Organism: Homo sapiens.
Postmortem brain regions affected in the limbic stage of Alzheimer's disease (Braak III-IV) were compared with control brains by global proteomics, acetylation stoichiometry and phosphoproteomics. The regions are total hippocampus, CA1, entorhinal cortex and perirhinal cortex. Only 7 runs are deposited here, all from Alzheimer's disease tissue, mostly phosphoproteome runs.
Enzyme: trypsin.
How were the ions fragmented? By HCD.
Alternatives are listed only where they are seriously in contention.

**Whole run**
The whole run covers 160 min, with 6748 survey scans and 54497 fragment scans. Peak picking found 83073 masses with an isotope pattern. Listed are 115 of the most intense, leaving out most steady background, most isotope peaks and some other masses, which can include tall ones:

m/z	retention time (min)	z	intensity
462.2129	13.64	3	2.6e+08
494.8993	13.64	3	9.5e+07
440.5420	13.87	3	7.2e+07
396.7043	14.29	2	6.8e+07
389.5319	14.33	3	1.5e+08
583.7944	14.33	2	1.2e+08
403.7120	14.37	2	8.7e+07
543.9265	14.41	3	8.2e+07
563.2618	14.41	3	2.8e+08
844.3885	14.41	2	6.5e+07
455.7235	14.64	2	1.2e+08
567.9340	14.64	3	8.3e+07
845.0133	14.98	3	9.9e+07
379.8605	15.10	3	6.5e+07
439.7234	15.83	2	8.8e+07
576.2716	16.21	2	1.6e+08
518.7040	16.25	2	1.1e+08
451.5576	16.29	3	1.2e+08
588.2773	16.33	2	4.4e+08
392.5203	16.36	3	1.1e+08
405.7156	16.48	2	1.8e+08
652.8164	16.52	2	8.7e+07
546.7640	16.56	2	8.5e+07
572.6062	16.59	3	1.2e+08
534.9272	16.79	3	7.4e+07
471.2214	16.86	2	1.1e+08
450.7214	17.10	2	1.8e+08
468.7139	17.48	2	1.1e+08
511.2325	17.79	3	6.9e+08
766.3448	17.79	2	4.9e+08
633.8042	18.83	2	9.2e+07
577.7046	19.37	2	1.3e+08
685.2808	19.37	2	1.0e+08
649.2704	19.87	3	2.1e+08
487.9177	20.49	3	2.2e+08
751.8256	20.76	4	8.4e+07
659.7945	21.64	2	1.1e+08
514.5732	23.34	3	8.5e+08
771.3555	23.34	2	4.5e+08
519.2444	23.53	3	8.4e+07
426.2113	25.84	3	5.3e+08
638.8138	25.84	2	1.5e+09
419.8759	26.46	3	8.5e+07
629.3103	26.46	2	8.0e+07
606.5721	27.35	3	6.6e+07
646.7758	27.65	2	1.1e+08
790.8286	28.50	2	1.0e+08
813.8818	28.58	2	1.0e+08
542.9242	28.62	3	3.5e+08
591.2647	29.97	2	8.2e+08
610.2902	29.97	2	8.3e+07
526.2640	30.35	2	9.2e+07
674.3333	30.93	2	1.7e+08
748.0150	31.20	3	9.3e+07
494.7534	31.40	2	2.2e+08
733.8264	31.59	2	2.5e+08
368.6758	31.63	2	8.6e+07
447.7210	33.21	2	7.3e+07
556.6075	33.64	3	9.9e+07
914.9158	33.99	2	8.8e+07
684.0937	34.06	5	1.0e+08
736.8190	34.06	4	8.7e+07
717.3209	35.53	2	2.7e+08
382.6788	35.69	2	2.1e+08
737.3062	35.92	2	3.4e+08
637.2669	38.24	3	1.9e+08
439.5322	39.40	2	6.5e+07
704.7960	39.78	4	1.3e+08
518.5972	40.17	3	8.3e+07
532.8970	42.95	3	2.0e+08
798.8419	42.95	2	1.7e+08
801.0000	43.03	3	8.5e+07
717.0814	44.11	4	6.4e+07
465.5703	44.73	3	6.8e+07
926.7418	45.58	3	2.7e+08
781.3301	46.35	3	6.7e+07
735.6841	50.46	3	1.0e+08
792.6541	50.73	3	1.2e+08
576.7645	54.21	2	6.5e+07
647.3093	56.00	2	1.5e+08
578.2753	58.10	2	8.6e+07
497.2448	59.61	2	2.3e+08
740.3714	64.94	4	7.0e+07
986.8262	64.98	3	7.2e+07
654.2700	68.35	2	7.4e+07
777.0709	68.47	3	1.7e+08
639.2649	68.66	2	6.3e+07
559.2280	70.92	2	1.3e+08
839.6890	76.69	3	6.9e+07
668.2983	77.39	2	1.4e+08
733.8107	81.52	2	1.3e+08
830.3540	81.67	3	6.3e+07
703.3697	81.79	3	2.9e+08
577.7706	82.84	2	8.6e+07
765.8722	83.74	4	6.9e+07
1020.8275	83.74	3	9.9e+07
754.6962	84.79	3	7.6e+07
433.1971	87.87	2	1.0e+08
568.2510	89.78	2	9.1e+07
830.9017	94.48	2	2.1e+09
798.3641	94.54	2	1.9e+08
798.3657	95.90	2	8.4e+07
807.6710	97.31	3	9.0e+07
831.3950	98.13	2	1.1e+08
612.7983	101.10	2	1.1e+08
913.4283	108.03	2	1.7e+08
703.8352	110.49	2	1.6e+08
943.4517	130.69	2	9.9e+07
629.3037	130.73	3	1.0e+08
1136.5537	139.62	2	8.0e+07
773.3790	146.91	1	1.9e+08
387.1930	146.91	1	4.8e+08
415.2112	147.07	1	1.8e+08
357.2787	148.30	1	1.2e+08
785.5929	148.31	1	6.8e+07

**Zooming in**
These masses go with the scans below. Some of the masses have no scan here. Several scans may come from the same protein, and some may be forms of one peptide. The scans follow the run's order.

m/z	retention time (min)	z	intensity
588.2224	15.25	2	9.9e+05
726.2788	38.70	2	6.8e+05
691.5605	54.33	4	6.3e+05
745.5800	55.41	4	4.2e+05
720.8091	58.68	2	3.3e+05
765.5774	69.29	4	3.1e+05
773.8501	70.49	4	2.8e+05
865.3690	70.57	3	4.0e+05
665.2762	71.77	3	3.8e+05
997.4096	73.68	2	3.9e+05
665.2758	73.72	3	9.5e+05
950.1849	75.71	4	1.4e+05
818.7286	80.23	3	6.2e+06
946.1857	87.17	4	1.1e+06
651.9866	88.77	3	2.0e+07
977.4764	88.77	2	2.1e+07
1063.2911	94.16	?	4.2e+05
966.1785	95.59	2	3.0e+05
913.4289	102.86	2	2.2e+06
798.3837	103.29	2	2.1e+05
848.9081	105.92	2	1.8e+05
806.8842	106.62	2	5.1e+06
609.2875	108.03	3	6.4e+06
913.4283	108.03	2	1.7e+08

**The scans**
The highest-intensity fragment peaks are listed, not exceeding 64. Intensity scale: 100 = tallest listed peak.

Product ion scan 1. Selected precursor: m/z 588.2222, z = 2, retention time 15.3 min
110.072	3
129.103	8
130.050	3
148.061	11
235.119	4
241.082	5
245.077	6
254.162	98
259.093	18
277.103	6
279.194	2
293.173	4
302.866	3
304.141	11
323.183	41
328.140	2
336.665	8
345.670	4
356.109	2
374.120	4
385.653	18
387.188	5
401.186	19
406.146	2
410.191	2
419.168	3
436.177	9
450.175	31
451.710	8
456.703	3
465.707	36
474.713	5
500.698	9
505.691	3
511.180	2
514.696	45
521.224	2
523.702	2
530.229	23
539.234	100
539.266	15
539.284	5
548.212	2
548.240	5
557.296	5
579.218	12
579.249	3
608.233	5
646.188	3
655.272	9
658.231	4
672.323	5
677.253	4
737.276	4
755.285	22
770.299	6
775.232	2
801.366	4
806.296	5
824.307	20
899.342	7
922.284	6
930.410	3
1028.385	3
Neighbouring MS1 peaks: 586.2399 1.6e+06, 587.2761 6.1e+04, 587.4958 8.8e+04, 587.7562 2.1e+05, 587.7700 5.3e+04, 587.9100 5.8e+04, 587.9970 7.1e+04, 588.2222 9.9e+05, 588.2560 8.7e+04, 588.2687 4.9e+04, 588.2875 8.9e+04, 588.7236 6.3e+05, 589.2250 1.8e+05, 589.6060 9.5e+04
Shortlist:
1) RPS[+79.9663]PHDEEE	98%
Protein: Microtubule-associated protein 2 (MAP2, P11137)
Marked peaks: 539.234 -> precursor-98^2, 254.162 -> b2, 514.696 -> b8^2, 323.183 -> b3-98, 465.707 -> b8-98^2, 450.175 -> b7^2, 755.285 -> y6, 824.307 -> y7-98, 401.186 -> b7-98^2, 385.653 -> b6^2, 259.093 -> y2-18, 579.218 -> precursor-18^2, 148.061 -> y1, 655.272 -> b5, 336.665 -> b6-98^2, 899.342 -> b7, 922.284 -> y7, 277.103 -> y2, 245.077 -> int(DE), 770.299 -> b6, 608.233 -> int(PHDEE), 557.296 -> b5-98, 672.323 -> b6-98, 658.231 -> y5, 801.366 -> b7-98, 374.120 -> int(DEE), 235.119 -> int(PH), 737.276 -> y6-18, 1028.385 -> b8, 505.691 -> b8-18^2, 930.410 -> b8-98, 130.050 -> y1-18, 110.072 -> Imm-H, 328.140 -> b5^2, 406.146 -> y3, 356.109 -> int(DEE-18), 511.180 -> int(HDEE)

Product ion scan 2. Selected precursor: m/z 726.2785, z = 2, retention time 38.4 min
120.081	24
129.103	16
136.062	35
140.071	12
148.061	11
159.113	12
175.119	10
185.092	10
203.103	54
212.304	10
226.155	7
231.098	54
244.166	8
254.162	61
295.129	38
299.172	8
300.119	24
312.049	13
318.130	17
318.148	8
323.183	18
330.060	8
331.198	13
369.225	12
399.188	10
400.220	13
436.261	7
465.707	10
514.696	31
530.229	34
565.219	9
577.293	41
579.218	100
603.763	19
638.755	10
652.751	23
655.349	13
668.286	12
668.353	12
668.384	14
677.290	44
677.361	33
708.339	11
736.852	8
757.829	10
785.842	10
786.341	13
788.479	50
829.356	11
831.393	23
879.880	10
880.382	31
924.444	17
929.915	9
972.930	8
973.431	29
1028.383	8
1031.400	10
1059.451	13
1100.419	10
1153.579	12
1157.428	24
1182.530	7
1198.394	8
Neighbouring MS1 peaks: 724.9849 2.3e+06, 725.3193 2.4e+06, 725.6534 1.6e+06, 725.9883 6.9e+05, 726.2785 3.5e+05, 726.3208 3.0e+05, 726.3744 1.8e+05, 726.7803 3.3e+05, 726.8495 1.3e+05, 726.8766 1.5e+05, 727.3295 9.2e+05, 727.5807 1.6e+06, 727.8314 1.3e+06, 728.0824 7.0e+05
Relative to scan 1, the neutral mass is about 276.11 Da heavier. Shared peaks include scan 1's b2, b8, b8^2 and y1. Moved by the same mass: that scan's y6 to 1031.400 (y8 here), y7 to 1198.394 (y9 here).
Shortlist:
1) RPS[+79.9663]PHDEEEFE	95%
Protein: Microtubule-associated protein 2 (MAP2, P11137)
Marked peaks: 579.218 -> b9^2, 254.162 -> b2, 677.290 -> precursor-98^2, 295.129 -> y2, 530.229 -> b9-98^2, 514.696 -> b8^2, 1157.428 -> b9, 120.081 -> Imm-F, 652.751 -> b10^2, 603.763 -> b10-98^2, 323.183 -> b3-98, 1059.451 -> b9-98, 148.061 -> y1, 465.707 -> b8-98^2, 1031.400 -> y8, 1100.419 -> y9-98, 1028.383 -> b8, 1198.394 -> y9

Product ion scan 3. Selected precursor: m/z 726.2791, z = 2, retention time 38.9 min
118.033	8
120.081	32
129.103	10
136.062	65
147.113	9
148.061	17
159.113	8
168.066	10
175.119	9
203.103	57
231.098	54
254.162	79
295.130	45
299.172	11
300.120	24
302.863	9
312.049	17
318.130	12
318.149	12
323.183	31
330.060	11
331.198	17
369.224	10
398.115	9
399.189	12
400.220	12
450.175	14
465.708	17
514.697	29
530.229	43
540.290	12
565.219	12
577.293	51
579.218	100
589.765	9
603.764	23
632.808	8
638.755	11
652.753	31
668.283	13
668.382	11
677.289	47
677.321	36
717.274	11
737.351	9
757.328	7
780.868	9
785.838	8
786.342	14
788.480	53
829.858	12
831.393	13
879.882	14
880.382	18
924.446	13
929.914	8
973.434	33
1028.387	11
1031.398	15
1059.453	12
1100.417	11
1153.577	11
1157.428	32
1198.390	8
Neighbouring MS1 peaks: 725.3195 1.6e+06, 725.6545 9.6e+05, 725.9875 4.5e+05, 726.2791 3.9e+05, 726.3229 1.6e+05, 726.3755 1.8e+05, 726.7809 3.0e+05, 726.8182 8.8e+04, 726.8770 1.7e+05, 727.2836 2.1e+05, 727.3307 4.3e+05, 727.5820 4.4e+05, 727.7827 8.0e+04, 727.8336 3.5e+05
The same precursor as scan 2. Recurring here: that scan's b8^2, b9, b9^2, b10^2, y1, y2, y8 and y9.
Shortlist:
1) RPS[+79.9663]PHDEEEFE	95%
Protein: Microtubule-associated protein 2 (MAP2, P11137)
Marked peaks: 579.218 -> b9^2, 254.162 -> b2, 677.289 -> precursor-98^2, 295.130 -> y2, 530.229 -> b9-98^2, 1157.428 -> b9, 120.081 -> Imm-F, 323.183 -> b3-98, 652.753 -> b10^2, 514.697 -> b8^2, 603.764 -> b10-98^2, 465.708 -> b8-98^2, 148.061 -> y1, 1031.398 -> y8, 450.175 -> b7^2, 1059.453 -> b9-98, 1100.417 -> y9-98, 1028.387 -> b8, 717.274 -> precursor-18^2, 1198.390 -> y9

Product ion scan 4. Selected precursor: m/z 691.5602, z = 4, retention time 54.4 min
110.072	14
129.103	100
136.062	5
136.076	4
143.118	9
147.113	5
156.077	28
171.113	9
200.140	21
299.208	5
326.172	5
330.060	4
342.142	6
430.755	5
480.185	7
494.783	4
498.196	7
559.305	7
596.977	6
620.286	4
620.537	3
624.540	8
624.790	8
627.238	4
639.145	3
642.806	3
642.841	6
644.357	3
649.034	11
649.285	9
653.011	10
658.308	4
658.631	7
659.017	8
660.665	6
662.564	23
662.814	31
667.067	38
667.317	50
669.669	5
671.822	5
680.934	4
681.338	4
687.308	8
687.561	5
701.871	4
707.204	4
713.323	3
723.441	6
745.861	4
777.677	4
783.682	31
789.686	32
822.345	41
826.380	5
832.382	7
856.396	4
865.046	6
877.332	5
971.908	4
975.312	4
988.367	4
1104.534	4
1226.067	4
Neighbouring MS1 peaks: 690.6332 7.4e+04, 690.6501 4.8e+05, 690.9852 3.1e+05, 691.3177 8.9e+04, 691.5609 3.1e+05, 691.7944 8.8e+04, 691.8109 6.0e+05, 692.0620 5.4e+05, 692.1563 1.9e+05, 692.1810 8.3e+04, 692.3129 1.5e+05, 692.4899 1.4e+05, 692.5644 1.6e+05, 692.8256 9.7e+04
Shortlist:
1) VAKPDLVHQEAVDKEESYESS[+79.9663]GEH	60%
2) VAKPDLVHQEAVDKEESYES[+79.9663]SGEH	35%
These differ only in where the modification sits.
Protein: Microtubule-associated protein 2 (MAP2, P11137)
Marked peaks (first sequence): 667.317 -> precursor-98^4 iso1, 822.345 -> y21^3, 667.067 -> precursor-98^4, 156.077 -> y1, 110.072 -> Imm-H, 649.034 -> y22^4, 649.285 -> y22^4 iso1, 171.113 -> b2, 143.118 -> a2, 687.308 -> precursor-17^4, 559.305 -> b10^2, 498.196 -> y5-98, 342.142 -> y3, 723.441 -> b7, 865.046 -> y22^3, 596.977 -> b16^3, 430.755 -> b8^2, 326.172 -> int(PDL), 687.561 -> precursor-17^4 iso1, 877.332 -> y8-98, 299.208 -> b3, 975.312 -> y8, 971.908 -> y17-98^2, 136.076 -> Imm-Y, 680.934 -> y17^3, 701.871 -> b13^2, 627.238 -> y6-98, 707.204 -> y6-18, 494.783 -> b9^2, 644.357 -> b12^2

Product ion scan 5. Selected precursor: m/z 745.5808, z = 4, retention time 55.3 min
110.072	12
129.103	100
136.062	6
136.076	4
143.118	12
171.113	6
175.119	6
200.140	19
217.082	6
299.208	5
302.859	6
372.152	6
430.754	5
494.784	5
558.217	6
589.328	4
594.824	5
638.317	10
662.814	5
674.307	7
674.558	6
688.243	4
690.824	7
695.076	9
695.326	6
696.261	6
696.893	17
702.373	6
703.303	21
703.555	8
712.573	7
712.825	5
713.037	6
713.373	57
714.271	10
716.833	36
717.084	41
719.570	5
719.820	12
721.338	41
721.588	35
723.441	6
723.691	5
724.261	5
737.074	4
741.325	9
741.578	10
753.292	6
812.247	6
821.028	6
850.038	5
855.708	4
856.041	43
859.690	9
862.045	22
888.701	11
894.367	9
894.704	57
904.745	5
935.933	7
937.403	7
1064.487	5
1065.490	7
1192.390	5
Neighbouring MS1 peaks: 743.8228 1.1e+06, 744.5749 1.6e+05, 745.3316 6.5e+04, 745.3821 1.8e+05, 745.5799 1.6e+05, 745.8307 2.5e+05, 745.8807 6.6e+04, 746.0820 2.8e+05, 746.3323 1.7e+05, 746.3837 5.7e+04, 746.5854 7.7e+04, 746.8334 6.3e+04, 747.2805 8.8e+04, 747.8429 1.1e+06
Shortlist:
1) VAKPDLVHQEAVDKEESYES[+79.9663]SGEHES	50%
2) VAKPDLVHQEAVDKEESYESS[+79.9663]GEHES	35%
3) VAKPDLVHQEAVDKEESY[+79.9663]ESSGEHES	5%
These differ only in where the modification sits.
Protein: Microtubule-associated protein 2 (MAP2, P11137)
Marked peaks (first sequence): 143.118 -> a2, 110.072 -> Imm-H, 714.271 -> y7-98, 741.578 -> precursor-17^4 iso1, 741.325 -> precursor-17^4, 894.367 -> y23^3, 723.441 -> b7, 558.217 -> y5, 217.082 -> y2-18, 171.113 -> b2, 372.152 -> y3, 812.247 -> y7, 494.784 -> b9^2, 299.208 -> b3, 594.824 -> b11^2, 430.754 -> b8^2, 136.076 -> Imm-Y

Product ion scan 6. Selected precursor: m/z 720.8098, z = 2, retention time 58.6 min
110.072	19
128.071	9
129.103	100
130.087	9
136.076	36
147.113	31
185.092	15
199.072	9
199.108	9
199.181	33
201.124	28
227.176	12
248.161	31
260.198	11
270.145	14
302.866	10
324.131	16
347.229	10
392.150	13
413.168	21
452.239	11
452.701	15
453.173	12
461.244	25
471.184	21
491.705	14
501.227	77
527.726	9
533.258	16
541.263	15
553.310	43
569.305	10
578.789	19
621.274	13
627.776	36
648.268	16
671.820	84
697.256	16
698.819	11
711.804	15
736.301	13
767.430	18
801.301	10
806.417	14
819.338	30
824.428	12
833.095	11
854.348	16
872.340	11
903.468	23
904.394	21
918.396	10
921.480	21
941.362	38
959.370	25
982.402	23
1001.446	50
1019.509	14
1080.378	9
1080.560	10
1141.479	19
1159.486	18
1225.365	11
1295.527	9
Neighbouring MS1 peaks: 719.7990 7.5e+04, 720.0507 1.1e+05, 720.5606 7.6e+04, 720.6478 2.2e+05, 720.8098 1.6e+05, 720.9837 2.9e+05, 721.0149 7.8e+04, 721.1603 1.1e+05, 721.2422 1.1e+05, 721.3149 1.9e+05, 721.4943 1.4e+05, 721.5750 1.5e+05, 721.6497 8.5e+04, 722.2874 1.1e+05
Shortlist:
1) GEHES[+79.9663]LTMESLK	80%
2) GEHESLT[+79.9663]MESLK	10%
These differ only in where the modification sits.
Protein: Microtubule-associated protein 2 (MAP2, P11137)
Marked peaks (first sequence): 129.103 -> y1-18, 671.820 -> precursor-98^2, 627.776 -> y10^2, 147.113 -> y1, 578.789 -> y10-98^2, 110.072 -> Imm-H, 324.131 -> b3, 711.804 -> precursor-18^2, 1019.509 -> y9-98, 453.173 -> b4, 260.198 -> y2, 347.229 -> y3, 130.087 -> y1-17

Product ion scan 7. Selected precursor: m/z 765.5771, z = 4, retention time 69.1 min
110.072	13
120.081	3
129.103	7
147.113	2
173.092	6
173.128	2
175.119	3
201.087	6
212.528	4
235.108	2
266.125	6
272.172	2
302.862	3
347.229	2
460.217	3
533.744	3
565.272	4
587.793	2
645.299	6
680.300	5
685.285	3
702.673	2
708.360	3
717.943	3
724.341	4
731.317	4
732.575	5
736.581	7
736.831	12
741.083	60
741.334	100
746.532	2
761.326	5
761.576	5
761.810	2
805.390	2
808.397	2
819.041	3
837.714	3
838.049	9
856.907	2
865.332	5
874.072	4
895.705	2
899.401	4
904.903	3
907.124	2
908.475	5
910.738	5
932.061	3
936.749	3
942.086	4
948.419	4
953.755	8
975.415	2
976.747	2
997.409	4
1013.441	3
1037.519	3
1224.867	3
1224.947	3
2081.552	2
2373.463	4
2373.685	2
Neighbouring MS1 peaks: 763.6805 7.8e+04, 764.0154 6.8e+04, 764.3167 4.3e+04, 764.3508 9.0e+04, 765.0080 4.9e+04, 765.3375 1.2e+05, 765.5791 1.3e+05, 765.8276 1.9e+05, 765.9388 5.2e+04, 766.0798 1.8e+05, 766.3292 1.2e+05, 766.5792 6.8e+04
Shortlist:
1) HQEAVDKEESYES[+79.9663]SGEHESLTMESLK	80%
2) HQEAVDKEES[+79.9663]YESSGEHESLTMESLK	5%
3) HQEAVDKEESYESS[+79.9663]GEHESLTMESLK	5%
These differ only in where the modification sits.
Protein: Microtubule-associated protein 2 (MAP2, P11137)
Marked peaks (first sequence): 741.334 -> precursor-98^4 iso1, 741.083 -> precursor-98^4, 110.072 -> Imm-H, 129.103 -> y1-18, 266.125 -> b2, 908.475 -> y8, 761.326 -> precursor-17^4, 761.576 -> precursor-17^4 iso1, 680.300 -> b6, 997.409 -> y17^2, 948.419 -> y17-98^2, 731.317 -> y25^4, 724.341 -> y13^2, 565.272 -> b5, 460.217 -> b8-18^2, 1037.519 -> y9, 904.903 -> y16-98^2, 717.943 -> b18^3, 932.061 -> y24^3, 533.744 -> b9^2, 708.360 -> y6, 587.793 -> y10^2, 347.229 -> y3, 147.113 -> y1, 808.397 -> b7

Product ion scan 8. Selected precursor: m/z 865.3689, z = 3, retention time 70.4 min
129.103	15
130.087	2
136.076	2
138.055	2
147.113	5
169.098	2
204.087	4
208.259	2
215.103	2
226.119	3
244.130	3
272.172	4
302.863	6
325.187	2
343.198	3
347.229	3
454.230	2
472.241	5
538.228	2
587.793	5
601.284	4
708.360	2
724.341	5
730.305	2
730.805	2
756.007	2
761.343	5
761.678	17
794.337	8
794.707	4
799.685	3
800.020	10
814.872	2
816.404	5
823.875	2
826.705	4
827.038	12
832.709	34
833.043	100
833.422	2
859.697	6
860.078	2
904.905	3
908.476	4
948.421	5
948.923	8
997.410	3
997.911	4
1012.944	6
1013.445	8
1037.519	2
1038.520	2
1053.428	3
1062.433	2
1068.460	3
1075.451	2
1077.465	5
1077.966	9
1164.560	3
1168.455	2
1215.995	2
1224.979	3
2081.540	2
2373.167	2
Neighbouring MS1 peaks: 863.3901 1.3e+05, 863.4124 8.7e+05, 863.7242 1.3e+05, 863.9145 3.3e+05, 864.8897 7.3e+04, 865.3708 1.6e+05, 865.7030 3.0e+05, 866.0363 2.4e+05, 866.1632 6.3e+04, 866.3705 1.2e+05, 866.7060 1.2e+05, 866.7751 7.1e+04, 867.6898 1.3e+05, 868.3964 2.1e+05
Shortlist:
1) VDKEESYES[+79.9663]SGEHESLTMESLK	80%
2) VDKEES[+79.9663]YESSGEHESLTMESLK	15%
3) VDKEESYESS[+79.9663]GEHESLTMESLK	5%
These differ only in where the modification sits.
Protein: Microtubule-associated protein 2 (MAP2, P11137)
Marked peaks (first sequence): 832.709 -> precursor-98^3, 129.103 -> y1-18, 1077.966 -> y19-98^2 iso1, 1013.445 -> y18-98^2 iso1, 948.923 -> y17-98^2 iso1, 859.697 -> precursor-17^3, 1012.944 -> y18-98^2, 1077.465 -> y19-98^2, 147.113 -> y1, 724.341 -> y13^2, 587.793 -> y10^2, 472.241 -> b4, 948.421 -> y17-98^2, 601.284 -> b5, 908.476 -> y8, 997.911 -> y17^2 iso1, 347.229 -> y3, 997.410 -> y17^2, 343.198 -> b3, 904.905 -> y16-98^2, 136.076 -> Imm-Y, 1075.451 -> b19-98^2, 130.087 -> y1-17, 1038.520 -> y9 iso1, 454.230 -> b4-18, 730.805 -> b13-98^2 iso1, 730.305 -> b13-98^2, 325.187 -> b3-18, 215.103 -> b2, 1037.519 -> y9, 708.360 -> y6

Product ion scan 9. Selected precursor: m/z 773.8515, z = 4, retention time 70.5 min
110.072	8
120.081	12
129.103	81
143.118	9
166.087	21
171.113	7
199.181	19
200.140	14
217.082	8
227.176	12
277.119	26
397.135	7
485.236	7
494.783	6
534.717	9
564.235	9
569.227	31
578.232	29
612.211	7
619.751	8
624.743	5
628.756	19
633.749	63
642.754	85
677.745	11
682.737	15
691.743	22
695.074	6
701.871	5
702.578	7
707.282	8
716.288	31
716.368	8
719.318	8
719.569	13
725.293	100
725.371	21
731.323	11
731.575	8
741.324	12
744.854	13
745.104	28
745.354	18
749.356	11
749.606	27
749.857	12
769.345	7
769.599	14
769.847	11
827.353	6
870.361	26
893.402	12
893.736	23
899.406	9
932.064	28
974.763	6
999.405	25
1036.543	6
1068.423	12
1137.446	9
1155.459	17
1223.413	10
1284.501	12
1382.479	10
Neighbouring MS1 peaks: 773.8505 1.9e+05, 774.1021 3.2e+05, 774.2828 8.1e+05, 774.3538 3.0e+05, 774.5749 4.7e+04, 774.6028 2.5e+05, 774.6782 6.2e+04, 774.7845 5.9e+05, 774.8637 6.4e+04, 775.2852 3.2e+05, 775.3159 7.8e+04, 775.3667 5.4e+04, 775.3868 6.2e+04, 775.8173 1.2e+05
Shortlist:
1) VAKPDLVHQEAVDKEESYES[+79.9663]SGEHESL	20%
2) VAKPDLVHQEAVDKEESY[+79.9663]ESSGEHESL	15%
3) VAKPDLVHQEAVDKEESYESS[+79.9663]GEHESL	15%
4) VAKPDLVHQEAVDKEES[+79.9663]YESSGEHESL	5%
These differ only in where the modification sits.
Protein: Microtubule-associated protein 2 (MAP2, P11137), if the peptide is right
Marked peaks (first sequence): 932.064 -> y24^3, 749.606 -> precursor-98^4 iso1, 769.599 -> precursor-17^4, 749.857 -> precursor-98^4 iso2, 749.356 -> precursor-98^4, 731.323 -> y25^4, 769.847 -> precursor-17^4 iso1, 143.118 -> a2, 110.072 -> Imm-H, 731.575 -> y25^4 iso1, 769.345 -> precursor-18^4, 171.113 -> b2, 485.236 -> y4, 827.353 -> y8-98, 974.763 -> y25^3, 494.783 -> b9^2, 701.871 -> b13^2

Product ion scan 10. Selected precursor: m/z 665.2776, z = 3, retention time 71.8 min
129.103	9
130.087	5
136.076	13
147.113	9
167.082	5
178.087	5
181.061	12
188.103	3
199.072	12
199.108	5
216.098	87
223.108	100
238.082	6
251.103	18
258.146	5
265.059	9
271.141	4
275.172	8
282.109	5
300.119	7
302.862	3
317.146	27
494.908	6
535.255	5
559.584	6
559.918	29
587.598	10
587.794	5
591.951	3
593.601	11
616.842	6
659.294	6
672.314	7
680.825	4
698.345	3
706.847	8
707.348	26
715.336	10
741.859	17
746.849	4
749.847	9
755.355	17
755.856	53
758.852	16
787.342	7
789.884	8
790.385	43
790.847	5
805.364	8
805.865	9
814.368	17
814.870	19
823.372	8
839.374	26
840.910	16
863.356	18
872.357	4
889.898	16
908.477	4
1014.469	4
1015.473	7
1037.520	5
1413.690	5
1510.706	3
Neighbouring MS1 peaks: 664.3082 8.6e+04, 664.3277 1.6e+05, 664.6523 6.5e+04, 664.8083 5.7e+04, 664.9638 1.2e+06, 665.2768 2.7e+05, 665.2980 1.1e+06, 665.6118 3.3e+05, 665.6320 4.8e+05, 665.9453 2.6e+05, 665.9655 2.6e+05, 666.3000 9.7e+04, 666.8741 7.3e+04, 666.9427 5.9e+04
Shortlist:
1) SYESS[+79.9663]GEHESLTMESLK	90%
2) SYES[+79.9663]SGEHESLTMESLK	5%
These differ only in where the modification sits.
Protein: Microtubule-associated protein 2 (MAP2, P11137)
Marked peaks (first sequence): 223.108 -> a2, 863.356 -> y15-18^2, 251.103 -> b2, 758.852 -> y14-98^2, 136.076 -> Imm-Y, 715.336 -> y13-98^2, 147.113 -> y1, 129.103 -> y1-18, 823.372 -> y15-98^2, 672.314 -> y12-17^2, 1037.520 -> y9, 130.087 -> y1-17, 587.794 -> y10^2, 680.825 -> y12^2, 908.477 -> y8, 872.357 -> y15^2

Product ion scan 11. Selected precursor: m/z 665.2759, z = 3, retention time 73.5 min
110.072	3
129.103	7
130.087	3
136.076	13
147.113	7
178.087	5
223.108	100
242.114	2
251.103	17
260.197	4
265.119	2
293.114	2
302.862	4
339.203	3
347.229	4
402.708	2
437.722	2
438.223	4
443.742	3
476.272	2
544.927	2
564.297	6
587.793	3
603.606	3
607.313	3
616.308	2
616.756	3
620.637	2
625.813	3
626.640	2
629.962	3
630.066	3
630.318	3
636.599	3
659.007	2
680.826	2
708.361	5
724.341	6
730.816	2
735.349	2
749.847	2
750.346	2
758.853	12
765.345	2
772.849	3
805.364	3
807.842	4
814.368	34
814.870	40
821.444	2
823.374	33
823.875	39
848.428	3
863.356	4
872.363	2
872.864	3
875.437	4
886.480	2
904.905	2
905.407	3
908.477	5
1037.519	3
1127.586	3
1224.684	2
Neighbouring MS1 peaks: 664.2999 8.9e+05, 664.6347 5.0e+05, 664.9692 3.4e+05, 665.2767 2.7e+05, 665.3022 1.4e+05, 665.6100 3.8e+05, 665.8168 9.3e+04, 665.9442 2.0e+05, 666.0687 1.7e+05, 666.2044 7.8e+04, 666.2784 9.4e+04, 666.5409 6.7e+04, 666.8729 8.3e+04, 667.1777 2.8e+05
The same precursor as scan 10, but 2 min later. A modification may sit on another residue here, which would move the fragments between the two sites. Shared peaks include scan 10's b2, y1, y8, y9, y10^2, y12^2 and y15^2.
Shortlist:
1) SYES[+79.9663]SGEHESLTMESLK	95%
Protein: Microtubule-associated protein 2 (MAP2, P11137)
Marked peaks: 223.108 -> a2, 823.875 -> y15-98^2 iso1, 823.374 -> y15-98^2, 251.103 -> b2, 136.076 -> Imm-Y, 758.853 -> y14-98^2, 147.113 -> y1, 129.103 -> y1-18, 724.341 -> y13^2, 708.361 -> y6, 908.477 -> y8, 807.842 -> y14^2, 863.356 -> y15-18^2, 260.197 -> y2, 347.229 -> y3, 587.793 -> y10^2, 110.072 -> Imm-H, 905.407 -> y16-98^2 iso1, 1037.519 -> y9, 130.087 -> y1-17, 872.864 -> y15^2 iso1, 607.313 -> y5, 265.119 -> int(YE-28), 680.826 -> y12^2, 821.444 -> y7, 476.272 -> y4, 904.905 -> y16-98^2, 872.363 -> y15^2, 293.114 -> int(YE)

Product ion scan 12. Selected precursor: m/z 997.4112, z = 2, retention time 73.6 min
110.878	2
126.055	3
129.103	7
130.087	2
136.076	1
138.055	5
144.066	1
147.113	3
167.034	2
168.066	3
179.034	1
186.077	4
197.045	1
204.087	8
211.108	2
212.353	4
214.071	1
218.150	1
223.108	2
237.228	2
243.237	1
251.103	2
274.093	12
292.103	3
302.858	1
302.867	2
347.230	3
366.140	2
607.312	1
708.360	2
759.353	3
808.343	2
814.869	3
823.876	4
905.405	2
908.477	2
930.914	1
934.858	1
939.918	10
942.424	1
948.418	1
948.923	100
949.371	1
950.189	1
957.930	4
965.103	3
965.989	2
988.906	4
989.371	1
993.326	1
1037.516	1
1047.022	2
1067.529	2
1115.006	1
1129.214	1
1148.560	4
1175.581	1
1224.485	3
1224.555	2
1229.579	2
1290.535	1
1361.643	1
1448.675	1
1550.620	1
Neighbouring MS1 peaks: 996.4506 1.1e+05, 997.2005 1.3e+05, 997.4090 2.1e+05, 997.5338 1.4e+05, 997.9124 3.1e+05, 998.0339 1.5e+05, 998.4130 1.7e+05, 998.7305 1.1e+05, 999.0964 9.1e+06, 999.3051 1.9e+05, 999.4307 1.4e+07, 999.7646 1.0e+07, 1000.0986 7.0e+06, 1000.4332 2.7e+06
Shortlist:
1) SYES[+79.9663]SGEHESLTMESLK	35%
2) SYESS[+79.9663]GEHESLTMESLK	30%
3) S[+79.9663]YESSGEHESLTMESLK	20%
These differ only in where the modification sits.
Protein: Microtubule-associated protein 2 (MAP2, P11137), if the peptide is right
Marked peaks (first sequence): 129.103 -> y1-18, 988.906 -> precursor-17^2, 347.230 -> y3, 147.113 -> y1, 223.108 -> a2, 908.477 -> y8, 130.087 -> y1-17, 251.103 -> b2, 708.360 -> y6, 1037.516 -> y9, 948.418 -> precursor-98^2, 136.076 -> Imm-Y, 607.312 -> y5

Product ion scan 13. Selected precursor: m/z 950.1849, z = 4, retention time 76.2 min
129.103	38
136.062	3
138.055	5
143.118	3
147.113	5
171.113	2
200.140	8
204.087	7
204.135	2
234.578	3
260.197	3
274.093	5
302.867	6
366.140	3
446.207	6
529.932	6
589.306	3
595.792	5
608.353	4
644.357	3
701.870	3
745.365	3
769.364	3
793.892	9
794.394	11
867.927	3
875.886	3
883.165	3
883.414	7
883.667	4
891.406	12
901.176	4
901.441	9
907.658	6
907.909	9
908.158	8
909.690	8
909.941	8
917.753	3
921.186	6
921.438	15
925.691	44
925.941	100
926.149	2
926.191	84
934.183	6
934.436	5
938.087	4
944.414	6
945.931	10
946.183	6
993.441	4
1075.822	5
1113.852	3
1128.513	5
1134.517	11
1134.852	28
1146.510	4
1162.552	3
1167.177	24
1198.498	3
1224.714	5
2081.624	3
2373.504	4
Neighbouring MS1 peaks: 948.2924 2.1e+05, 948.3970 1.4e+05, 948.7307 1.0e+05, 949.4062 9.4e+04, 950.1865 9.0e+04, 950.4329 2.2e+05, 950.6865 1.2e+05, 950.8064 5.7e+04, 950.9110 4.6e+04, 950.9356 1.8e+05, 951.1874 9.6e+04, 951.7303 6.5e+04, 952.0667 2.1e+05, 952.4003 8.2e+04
Shortlist:
1) VAKPDLVHQEAVDKEES[+79.9663]YESSGEHESLTM[+15.9949]ESLK	25%
2) VAKPDLVHQEAVDKEESYES[+79.9663]SGEHESLTM[+15.9949]ESLK	20%
3) VAKPDLVHQEAVDKEESYESS[+79.9663]GEHESLTM[+15.9949]ESLK	20%
4) VAKPDLVHQEAVDKEESY[+79.9663]ESSGEHESLTM[+15.9949]ESLK	15%
These differ only in where the modification sits.
Protein: Microtubule-associated protein 2 (MAP2, P11137), if the peptide is right
Marked peaks (first sequence): 925.941 -> precursor-98^4 iso1, 926.191 -> precursor-98^4 iso2, 925.691 -> precursor-98^4, 129.103 -> y1-18, 1167.177 -> y30^3, 945.931 -> precursor-17^4, 907.909 -> y31^4 iso1, 908.158 -> y31^4 iso2, 907.658 -> y31^4, 946.183 -> precursor-17^4 iso1, 934.183 -> precursor-64^4, 147.113 -> y1, 934.436 -> precursor-64^4 iso1, 595.792 -> y10^2, 1198.498 -> y20^2, 1162.552 -> b21-98^2, 701.870 -> b13^2, 644.357 -> b12^2, 260.197 -> y2, 143.118 -> a2, 171.113 -> b2

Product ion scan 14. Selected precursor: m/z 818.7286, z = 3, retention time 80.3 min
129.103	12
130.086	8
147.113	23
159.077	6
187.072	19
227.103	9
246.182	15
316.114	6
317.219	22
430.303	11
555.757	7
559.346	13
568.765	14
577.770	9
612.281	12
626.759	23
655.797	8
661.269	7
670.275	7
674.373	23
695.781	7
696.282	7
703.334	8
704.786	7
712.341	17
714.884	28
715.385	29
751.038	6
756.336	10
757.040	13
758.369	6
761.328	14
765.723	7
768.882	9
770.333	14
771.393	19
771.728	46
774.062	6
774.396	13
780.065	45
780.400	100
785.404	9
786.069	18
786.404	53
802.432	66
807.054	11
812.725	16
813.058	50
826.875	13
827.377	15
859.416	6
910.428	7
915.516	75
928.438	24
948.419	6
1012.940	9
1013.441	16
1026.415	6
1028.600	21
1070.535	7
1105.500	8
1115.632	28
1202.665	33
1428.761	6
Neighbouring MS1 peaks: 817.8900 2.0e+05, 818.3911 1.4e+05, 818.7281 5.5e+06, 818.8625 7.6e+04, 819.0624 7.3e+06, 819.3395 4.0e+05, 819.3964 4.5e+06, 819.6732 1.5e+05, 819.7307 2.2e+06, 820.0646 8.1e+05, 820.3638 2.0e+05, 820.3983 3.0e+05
Shortlist:
1) ADEGKKETS[+79.9663]PESSLIQDEIAVK	98%
Protein: Microtubule-associated protein 2 (MAP2, P11137)
Marked peaks: 915.516 -> y8, 802.432 -> y7, 813.058 -> precursor-17^3, 1202.665 -> y11, 715.385 -> y13^2 iso1, 1115.632 -> y10, 714.884 -> y13^2, 928.438 -> b9-98, 626.759 -> b11^2, 674.373 -> y6, 147.113 -> y1, 317.219 -> y3, 1028.600 -> y9, 187.072 -> b2, 786.069 -> precursor-98^3, 812.725 -> precursor-18^3, 1013.441 -> b18^2 iso1, 246.182 -> y2, 827.377 -> b15^2 iso1, 770.333 -> b14^2, 761.328 -> b14-18^2, 826.875 -> b15^2, 559.346 -> y5, 129.103 -> y1-18, 430.303 -> y4, 577.770 -> b11-98^2, 785.404 -> y7-17, 227.103 -> int(PE), 1012.940 -> b18^2, 130.086 -> y1-17, 670.275 -> b12^2, 704.786 -> b13-18^2, 661.269 -> b12-18^2, 859.416 -> b8, 1428.761 -> y13, 948.419 -> b17^2, 316.114 -> b3, 159.077 -> a2, 758.369 -> b7, 1026.415 -> b9

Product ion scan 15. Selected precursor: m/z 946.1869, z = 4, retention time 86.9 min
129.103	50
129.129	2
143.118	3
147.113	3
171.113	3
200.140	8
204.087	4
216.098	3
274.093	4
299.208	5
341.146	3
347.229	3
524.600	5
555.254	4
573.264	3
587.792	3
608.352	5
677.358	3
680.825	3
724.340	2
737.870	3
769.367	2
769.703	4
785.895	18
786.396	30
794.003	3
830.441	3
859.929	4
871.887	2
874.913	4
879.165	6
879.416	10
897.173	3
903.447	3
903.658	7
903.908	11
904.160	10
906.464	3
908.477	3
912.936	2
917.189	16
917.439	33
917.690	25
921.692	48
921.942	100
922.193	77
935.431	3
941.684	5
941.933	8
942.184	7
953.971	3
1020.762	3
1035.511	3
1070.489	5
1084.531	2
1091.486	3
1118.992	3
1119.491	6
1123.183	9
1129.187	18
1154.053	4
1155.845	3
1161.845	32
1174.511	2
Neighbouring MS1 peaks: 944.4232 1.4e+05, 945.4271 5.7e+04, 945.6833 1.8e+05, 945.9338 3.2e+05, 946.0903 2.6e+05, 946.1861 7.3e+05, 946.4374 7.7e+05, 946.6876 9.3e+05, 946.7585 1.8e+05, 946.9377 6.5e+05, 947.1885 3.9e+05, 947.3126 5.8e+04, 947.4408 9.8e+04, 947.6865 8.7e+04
Shortlist:
1) VAKPDLVHQEAVDKEESYES[+79.9663]SGEHESLTMESLK	40%
2) VAKPDLVHQEAVDKEESY[+79.9663]ESSGEHESLTMESLK	20%
3) VAKPDLVHQEAVDKEES[+79.9663]YESSGEHESLTMESLK	15%
4) VAKPDLVHQEAVDKEESYESS[+79.9663]GEHESLTMESLK	10%
These differ only in where the modification sits.
Protein: Microtubule-associated protein 2 (MAP2, P11137)
Marked peaks (first sequence): 921.942 -> precursor-98^4 iso1, 922.193 -> precursor-98^4 iso2, 129.103 -> y1-18, 921.692 -> precursor-98^4, 1161.845 -> y30^3, 903.908 -> y31^4 iso1, 904.160 -> y31^4 iso2, 941.933 -> precursor-17^4, 942.184 -> precursor-17^4 iso1, 903.658 -> y31^4, 941.684 -> precursor-18^4, 299.208 -> b3, 587.792 -> y10^2, 794.003 -> y20^3, 347.229 -> y3, 680.825 -> y12^2, 147.113 -> y1, 908.477 -> y8, 171.113 -> b2, 830.441 -> b15^2, 143.118 -> a2, 724.340 -> y13^2, 1084.531 -> b19^2

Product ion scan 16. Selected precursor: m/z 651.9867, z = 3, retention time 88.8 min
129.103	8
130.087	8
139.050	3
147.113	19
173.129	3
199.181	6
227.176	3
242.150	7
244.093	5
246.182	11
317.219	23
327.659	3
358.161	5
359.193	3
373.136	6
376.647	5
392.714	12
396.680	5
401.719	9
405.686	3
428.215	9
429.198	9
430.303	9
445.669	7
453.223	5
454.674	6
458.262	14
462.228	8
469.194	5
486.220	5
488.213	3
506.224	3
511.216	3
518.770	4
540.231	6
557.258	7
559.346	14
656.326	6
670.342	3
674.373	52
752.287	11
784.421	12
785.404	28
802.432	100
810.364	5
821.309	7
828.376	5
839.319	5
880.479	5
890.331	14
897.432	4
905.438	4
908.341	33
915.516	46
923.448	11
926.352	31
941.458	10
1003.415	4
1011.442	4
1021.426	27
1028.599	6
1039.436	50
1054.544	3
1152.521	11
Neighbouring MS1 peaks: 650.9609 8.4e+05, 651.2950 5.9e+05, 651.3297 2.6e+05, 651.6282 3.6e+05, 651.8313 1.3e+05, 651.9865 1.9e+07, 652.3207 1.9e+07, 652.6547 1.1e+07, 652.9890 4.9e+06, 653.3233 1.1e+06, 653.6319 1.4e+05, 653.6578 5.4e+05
Relative to scan 14, this peptide measures about 500.23 Da lighter. The peaks in common include scan 14's y2, y3, y4, y5, y6, y7, y8 and y9. Moved by the same mass, divided by the ion's charge: that scan's b8 to 359.193 (b3 here), b11^2 to 376.647 (b6^2 here).
Shortlist:
1) KETS[+79.9663]PESSLIQDEIAVK	98%
Protein: Microtubule-associated protein 2 (MAP2, P11137)
Marked peaks: 802.432 -> y7, 674.373 -> y6, 1039.436 -> b9, 915.516 -> y8, 908.341 -> b8-18, 926.352 -> b8, 785.404 -> y7-17, 1021.426 -> b9-18, 317.219 -> y3, 147.113 -> y1, 458.262 -> y8^2, 559.346 -> y5, 784.421 -> y7-18, 392.714 -> y7-18^2, 752.287 -> b6, 1152.521 -> b10, 246.182 -> y2, 941.458 -> b9-98, 430.303 -> y4, 401.719 -> y7^2, 429.198 -> int(DEIA), 428.215 -> b4-98, 130.087 -> y1-17, 129.103 -> y1-18, 242.150 -> int(IQ), 821.309 -> b7-18, 454.674 -> b8-18^2, 373.136 -> int(QDE), 199.181 -> int(LI-28), 1028.599 -> y9, 810.364 -> b14-18^2, 486.220 -> int(IQDE), 244.093 -> int(QD), 828.376 -> b8-98, 358.161 -> int(DEI), 376.647 -> b6^2, 839.319 -> b7, 1011.442 -> a9, 327.659 -> b6-98^2, 359.193 -> b3, 1054.544 -> b10-98, 227.176 -> int(LI), 511.216 -> b9-18^2

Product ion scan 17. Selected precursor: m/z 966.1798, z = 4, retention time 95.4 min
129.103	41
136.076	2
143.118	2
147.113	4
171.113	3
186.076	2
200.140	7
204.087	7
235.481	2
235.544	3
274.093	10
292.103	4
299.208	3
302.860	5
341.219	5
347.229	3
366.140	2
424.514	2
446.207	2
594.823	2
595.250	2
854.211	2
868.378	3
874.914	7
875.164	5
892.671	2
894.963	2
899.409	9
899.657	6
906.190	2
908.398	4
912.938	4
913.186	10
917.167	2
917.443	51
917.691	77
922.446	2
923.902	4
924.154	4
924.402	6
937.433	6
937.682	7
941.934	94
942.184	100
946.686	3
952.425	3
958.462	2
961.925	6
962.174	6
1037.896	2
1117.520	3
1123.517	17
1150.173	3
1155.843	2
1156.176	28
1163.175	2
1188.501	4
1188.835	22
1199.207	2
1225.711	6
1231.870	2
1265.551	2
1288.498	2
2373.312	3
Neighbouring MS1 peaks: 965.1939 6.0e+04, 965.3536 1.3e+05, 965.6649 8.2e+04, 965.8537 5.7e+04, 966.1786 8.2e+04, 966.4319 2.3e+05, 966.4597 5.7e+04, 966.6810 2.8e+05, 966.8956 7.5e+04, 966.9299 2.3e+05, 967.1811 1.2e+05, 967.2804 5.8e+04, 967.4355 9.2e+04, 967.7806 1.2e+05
Shortlist:
1) VAKPDLVHQEAVDKEESYES[+79.9663]SGEHES[+79.9663]LTMESLK	10%
2) VAKPDLVHQEAVDKEESYESSGEHES[+79.9663]LT[+79.9663]MESLK	5%
3) VAKPDLVHQEAVDKEES[+79.9663]YESSGEHES[+79.9663]LTMESLK	5%
4) VAKPDLVHQEAVDKEESYESS[+79.9663]GEHES[+79.9663]LTMESLK	5%
These differ only in where the modification sits.
Protein: Microtubule-associated protein 2 (MAP2, P11137), if the peptide is right
Marked peaks (first sequence): 129.103 -> y1-18, 962.174 -> precursor-17^4 iso1, 961.925 -> precursor-17^4, 147.113 -> y1, 1188.501 -> y30^3, 299.208 -> b3, 171.113 -> b2, 347.229 -> y3, 136.076 -> Imm-Y, 894.963 -> b16^2, 594.823 -> b11^2, 143.118 -> a2

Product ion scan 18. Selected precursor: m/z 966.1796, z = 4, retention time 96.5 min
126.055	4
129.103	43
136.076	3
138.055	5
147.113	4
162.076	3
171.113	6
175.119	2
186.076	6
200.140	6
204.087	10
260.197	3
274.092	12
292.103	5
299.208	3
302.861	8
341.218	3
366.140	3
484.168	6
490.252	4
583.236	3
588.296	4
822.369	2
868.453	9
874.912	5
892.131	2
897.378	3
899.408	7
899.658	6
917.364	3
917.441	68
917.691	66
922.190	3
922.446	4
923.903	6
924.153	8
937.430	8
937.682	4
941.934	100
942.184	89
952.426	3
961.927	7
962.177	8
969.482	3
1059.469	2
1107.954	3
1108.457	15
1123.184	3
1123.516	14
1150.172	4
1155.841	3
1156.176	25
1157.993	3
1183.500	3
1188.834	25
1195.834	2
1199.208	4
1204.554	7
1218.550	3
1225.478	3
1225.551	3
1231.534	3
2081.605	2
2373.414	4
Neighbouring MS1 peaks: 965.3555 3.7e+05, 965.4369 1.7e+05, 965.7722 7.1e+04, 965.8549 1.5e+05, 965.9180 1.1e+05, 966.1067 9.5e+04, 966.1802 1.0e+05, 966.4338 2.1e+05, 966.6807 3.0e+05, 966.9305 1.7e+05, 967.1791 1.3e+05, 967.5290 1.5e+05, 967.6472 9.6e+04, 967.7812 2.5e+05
Shortlist: not identified

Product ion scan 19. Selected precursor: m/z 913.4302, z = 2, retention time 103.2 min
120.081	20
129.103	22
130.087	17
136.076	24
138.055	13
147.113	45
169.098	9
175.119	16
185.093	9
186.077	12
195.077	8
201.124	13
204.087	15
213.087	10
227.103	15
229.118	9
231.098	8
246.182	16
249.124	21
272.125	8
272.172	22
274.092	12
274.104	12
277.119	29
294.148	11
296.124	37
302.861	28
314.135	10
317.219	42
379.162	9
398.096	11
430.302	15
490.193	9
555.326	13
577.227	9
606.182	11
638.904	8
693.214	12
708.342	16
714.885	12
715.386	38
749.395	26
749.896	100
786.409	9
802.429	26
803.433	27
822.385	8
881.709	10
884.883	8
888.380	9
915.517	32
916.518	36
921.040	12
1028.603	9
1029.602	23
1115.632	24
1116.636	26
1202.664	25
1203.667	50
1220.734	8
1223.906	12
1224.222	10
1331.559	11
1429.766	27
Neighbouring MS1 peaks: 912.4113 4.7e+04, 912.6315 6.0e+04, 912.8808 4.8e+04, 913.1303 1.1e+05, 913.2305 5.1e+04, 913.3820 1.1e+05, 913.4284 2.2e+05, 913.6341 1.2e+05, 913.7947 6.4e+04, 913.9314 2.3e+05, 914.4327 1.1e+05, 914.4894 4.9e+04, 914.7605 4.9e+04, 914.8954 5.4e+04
Compared with scan 16, the neutral mass is about 128.09 Da lighter. The peaks in common include scan 16's y1, y2, y3, y4, y7, y8 and y9. Moved by the same mass: scan 16's b3 to 231.098 (b2 here).
Shortlist:
1) ETS[+79.9663]PESSLIQDEIAVK	99%
Protein: Microtubule-associated protein 2 (MAP2, P11137)
Marked peaks: 147.113 -> y1, 317.219 -> y3, 296.124 -> int(PES-18), 916.518 -> y8 iso1, 915.517 -> y8, 803.433 -> y7 iso1, 1116.636 -> y10 iso1, 749.395 -> y14-98^2, 802.429 -> y7, 1202.664 -> y11, 1115.632 -> y10, 129.103 -> y1-18, 130.087 -> y1-17, 246.182 -> y2, 430.302 -> y4, 714.885 -> y13^2, 693.214 -> b6-18, 398.096 -> b3, 606.182 -> b5-18, 213.087 -> b2-18, 314.135 -> int(PES), 1028.603 -> y9, 231.098 -> b2

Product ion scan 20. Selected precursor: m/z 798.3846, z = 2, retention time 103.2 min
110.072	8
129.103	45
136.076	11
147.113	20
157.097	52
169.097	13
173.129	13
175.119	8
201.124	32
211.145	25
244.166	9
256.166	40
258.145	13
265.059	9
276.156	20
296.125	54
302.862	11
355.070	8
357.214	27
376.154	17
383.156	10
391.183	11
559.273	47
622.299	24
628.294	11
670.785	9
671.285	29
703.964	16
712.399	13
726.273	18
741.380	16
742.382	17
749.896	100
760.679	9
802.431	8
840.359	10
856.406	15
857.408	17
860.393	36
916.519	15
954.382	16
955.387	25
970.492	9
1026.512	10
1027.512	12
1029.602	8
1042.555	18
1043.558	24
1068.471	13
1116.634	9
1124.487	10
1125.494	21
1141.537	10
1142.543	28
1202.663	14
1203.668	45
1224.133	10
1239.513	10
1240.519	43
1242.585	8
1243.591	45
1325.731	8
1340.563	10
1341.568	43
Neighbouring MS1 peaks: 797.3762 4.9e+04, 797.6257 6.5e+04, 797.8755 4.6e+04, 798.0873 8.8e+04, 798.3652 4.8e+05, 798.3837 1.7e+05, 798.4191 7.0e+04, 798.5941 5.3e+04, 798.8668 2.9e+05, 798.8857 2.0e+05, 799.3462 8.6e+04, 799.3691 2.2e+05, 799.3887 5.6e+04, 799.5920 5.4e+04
Compared with scan 19, the neutral mass is about 230.09 Da lighter. The peaks in common include that scan's y1, y7 and y11.
Shortlist:
1) S[+79.9663]PESSLIQDEIAVK	75%
Protein: Microtubule-associated protein 2 (MAP2, P11137), if the peptide is right
Marked peaks: 296.125 -> b3-98, 129.103 -> y1-18, 147.113 -> y1, 1202.663 -> y11, 1068.471 -> b10-98, 383.156 -> b4-98, 265.059 -> b2, 802.431 -> y7

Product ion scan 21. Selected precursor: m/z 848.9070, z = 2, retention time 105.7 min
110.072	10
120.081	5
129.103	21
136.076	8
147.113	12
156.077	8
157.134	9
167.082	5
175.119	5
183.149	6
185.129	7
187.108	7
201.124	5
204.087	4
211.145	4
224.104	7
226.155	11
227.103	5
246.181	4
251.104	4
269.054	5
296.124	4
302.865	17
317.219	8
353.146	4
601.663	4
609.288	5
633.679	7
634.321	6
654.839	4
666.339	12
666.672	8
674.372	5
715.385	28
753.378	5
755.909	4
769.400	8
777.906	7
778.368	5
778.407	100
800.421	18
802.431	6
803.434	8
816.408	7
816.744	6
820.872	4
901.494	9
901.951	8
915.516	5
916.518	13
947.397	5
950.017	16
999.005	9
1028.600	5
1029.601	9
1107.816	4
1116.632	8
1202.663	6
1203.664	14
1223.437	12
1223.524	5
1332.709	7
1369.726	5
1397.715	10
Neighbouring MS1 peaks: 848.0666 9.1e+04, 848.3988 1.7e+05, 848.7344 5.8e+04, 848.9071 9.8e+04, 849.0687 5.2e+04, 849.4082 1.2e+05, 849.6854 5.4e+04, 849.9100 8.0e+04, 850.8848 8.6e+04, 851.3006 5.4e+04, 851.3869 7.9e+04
Relative to scan 19, this peptide measures about 129.05 Da lighter. Shared peaks include scan 19's y1, y2, y3, y7, y8, y9 and y11. Shifted by that mass: that scan's b3 to 269.054 (b2 here).
Shortlist:
1) TS[+79.9663]PESSLIQDEIAVK	75%
2) T[+79.9663]SPESSLIQDEIAVK	15%
These differ only in where the modification sits.
Protein: Microtubule-associated protein 2 (MAP2, P11137)
Marked peaks (first sequence): 129.103 -> y1-18, 147.113 -> y1, 317.219 -> y3, 802.431 -> y7, 1202.663 -> y11, 915.516 -> y8, 674.372 -> y6, 269.054 -> b2, 1028.600 -> y9, 246.181 -> y2

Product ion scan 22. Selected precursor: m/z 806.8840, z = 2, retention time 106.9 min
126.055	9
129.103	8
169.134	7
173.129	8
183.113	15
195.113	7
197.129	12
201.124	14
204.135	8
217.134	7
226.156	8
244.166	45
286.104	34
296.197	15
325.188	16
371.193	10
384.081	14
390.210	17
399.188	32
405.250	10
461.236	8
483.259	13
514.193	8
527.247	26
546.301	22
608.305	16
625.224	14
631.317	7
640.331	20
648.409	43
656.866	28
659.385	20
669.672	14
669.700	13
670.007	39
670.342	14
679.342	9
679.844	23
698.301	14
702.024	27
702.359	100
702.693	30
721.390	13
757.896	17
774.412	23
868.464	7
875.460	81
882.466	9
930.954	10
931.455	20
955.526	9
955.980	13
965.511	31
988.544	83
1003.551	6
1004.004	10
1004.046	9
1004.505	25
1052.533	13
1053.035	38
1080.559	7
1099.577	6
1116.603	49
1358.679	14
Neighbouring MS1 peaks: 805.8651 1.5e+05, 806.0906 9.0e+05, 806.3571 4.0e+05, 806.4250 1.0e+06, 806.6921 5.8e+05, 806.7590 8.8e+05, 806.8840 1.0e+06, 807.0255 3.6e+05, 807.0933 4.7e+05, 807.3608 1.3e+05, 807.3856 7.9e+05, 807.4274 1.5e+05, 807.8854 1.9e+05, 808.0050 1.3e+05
Shortlist:
1) S[+79.9663]DTLQITDLGVSGAR	50%
2) SDT[+79.9663]LQITDLGVSGAR	50%
These differ only in where the modification sits.
Protein: Microtubule-associated protein 2 (MAP2, P11137)
Marked peaks (first sequence): 988.544 -> y10, 875.460 -> y9, 1116.603 -> y11, 286.104 -> b3-98, 399.188 -> b4-98, 656.866 -> y13-18^2, 527.247 -> b5-98, 774.412 -> y8, 546.301 -> y6, 640.331 -> b6-98, 659.385 -> y7, 757.896 -> precursor-98^2, 390.210 -> y4, 384.081 -> b3, 625.224 -> b5, 1099.577 -> y11-17

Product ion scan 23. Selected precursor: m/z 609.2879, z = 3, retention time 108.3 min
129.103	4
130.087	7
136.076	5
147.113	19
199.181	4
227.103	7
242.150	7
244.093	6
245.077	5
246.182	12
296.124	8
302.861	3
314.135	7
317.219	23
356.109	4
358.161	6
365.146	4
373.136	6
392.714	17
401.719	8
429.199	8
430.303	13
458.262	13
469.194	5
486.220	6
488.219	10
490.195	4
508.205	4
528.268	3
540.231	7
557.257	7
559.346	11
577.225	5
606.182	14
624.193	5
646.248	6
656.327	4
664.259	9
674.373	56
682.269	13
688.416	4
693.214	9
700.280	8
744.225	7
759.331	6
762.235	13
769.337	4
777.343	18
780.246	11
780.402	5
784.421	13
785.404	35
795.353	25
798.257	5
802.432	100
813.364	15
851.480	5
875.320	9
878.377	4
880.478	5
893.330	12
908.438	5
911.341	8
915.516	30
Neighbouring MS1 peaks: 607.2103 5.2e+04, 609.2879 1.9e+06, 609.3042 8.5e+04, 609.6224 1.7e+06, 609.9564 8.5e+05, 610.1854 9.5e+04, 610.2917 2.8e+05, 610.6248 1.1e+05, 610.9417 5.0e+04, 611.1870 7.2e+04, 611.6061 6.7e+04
Same neutral mass as scan 19, at another charge, but 5 min later. The peaks in common include scan 19's y1, y2, y3, y4, y7 and y8.
Shortlist:
1) ETS[+79.9663]PESSLIQDEIAVK	85%
2) ET[+79.9663]SPESSLIQDEIAVK	15%
These differ only in where the modification sits.
Protein: Microtubule-associated protein 2 (MAP2, P11137)
Marked peaks (first sequence): 802.432 -> y7, 674.373 -> y6, 785.404 -> y7-17, 915.516 -> y8, 317.219 -> y3, 147.113 -> y1, 392.714 -> y7-18^2, 813.364 -> b8-98, 606.182 -> b5-18, 430.303 -> y4, 458.262 -> y8^2, 784.421 -> y7-18, 246.182 -> y2, 893.330 -> b8-18, 780.246 -> b7-18, 559.346 -> y5, 693.214 -> b6-18, 700.280 -> b7-98, 911.341 -> b8, 296.124 -> int(PES-18), 401.719 -> y7^2, 429.199 -> int(DEIA), 130.087 -> y1-17, 227.103 -> int(PE), 242.150 -> int(IQ), 314.135 -> int(PES), 373.136 -> int(QDE), 244.093 -> int(QD), 486.220 -> int(IQDE), 358.161 -> int(DEI), 245.077 -> int(DE), 624.193 -> b5, 798.257 -> b7, 129.103 -> y1-18

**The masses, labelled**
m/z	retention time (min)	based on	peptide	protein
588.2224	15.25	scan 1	RPS[+79.9663]PHDEEE	MAP2
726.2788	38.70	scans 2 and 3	RPS[+79.9663]PHDEEEFE	MAP2
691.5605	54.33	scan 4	VAKPDLVHQEAVDKEESYESS[+79.9663]GEH (site uncertain)	MAP2
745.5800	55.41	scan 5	VAKPDLVHQEAVDKEESYES[+79.9663]SGEHES (site uncertain)	MAP2
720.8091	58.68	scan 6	GEHES[+79.9663]LTMESLK (site uncertain)	MAP2
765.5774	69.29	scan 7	HQEAVDKEESYES[+79.9663]SGEHESLTMESLK (site uncertain)	MAP2
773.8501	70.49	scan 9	VAKPDLVHQEAVDKEESYES[+79.9663]SGEHESL (only a guess)	MAP2, if the peptide is right
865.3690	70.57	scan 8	VDKEESYES[+79.9663]SGEHESLTMESLK (site uncertain)	MAP2
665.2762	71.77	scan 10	SYESS[+79.9663]GEHESLTMESLK (site uncertain)	MAP2
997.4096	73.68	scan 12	SYES[+79.9663]SGEHESLTMESLK (only a guess)	MAP2, if the peptide is right
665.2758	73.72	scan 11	SYES[+79.9663]SGEHESLTMESLK	MAP2
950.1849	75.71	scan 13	VAKPDLVHQEAVDKEES[+79.9663]YESSGEHESLTM[+15.9949]ESLK (only a guess)	MAP2, if the peptide is right
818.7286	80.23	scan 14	ADEGKKETS[+79.9663]PESSLIQDEIAVK	MAP2
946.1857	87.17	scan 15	VAKPDLVHQEAVDKEESYES[+79.9663]SGEHESLTMESLK (site uncertain)	MAP2
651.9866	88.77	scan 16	KETS[+79.9663]PESSLIQDEIAVK	MAP2
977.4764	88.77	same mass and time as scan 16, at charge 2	KETS[+79.9663]PESSLIQDEIAVK	MAP2
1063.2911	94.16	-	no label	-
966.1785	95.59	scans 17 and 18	VAKPDLVHQEAVDKEESYES[+79.9663]SGEHES[+79.9663]LTMESLK (only a guess)	MAP2, if the peptide is right
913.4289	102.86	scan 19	ETS[+79.9663]PESSLIQDEIAVK	MAP2
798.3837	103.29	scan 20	S[+79.9663]PESSLIQDEIAVK (uncertain)	MAP2, if the peptide is right
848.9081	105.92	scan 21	TS[+79.9663]PESSLIQDEIAVK (site uncertain)	MAP2
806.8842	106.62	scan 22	S[+79.9663]DTLQITDLGVSGAR (site uncertain)	MAP2
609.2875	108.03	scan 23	ETS[+79.9663]PESSLIQDEIAVK (site uncertain)	MAP2
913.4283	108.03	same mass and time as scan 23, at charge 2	ETS[+79.9663]PESSLIQDEIAVK (site uncertain)	MAP2

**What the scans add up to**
- Scans 1, 2, 3, 4, 5, 6, 7, 8, 10, 11, 14, 15, 16, 19, 21, 22 and 23: 14 peptides of Microtubule-associated protein 2 (MAP2, P11137). These scans cover residues 1114-1168, 1252-1266 and 1322-1332 of its 1827 residues. Scans 9, 12, 13, 17 and 20 may belong here too.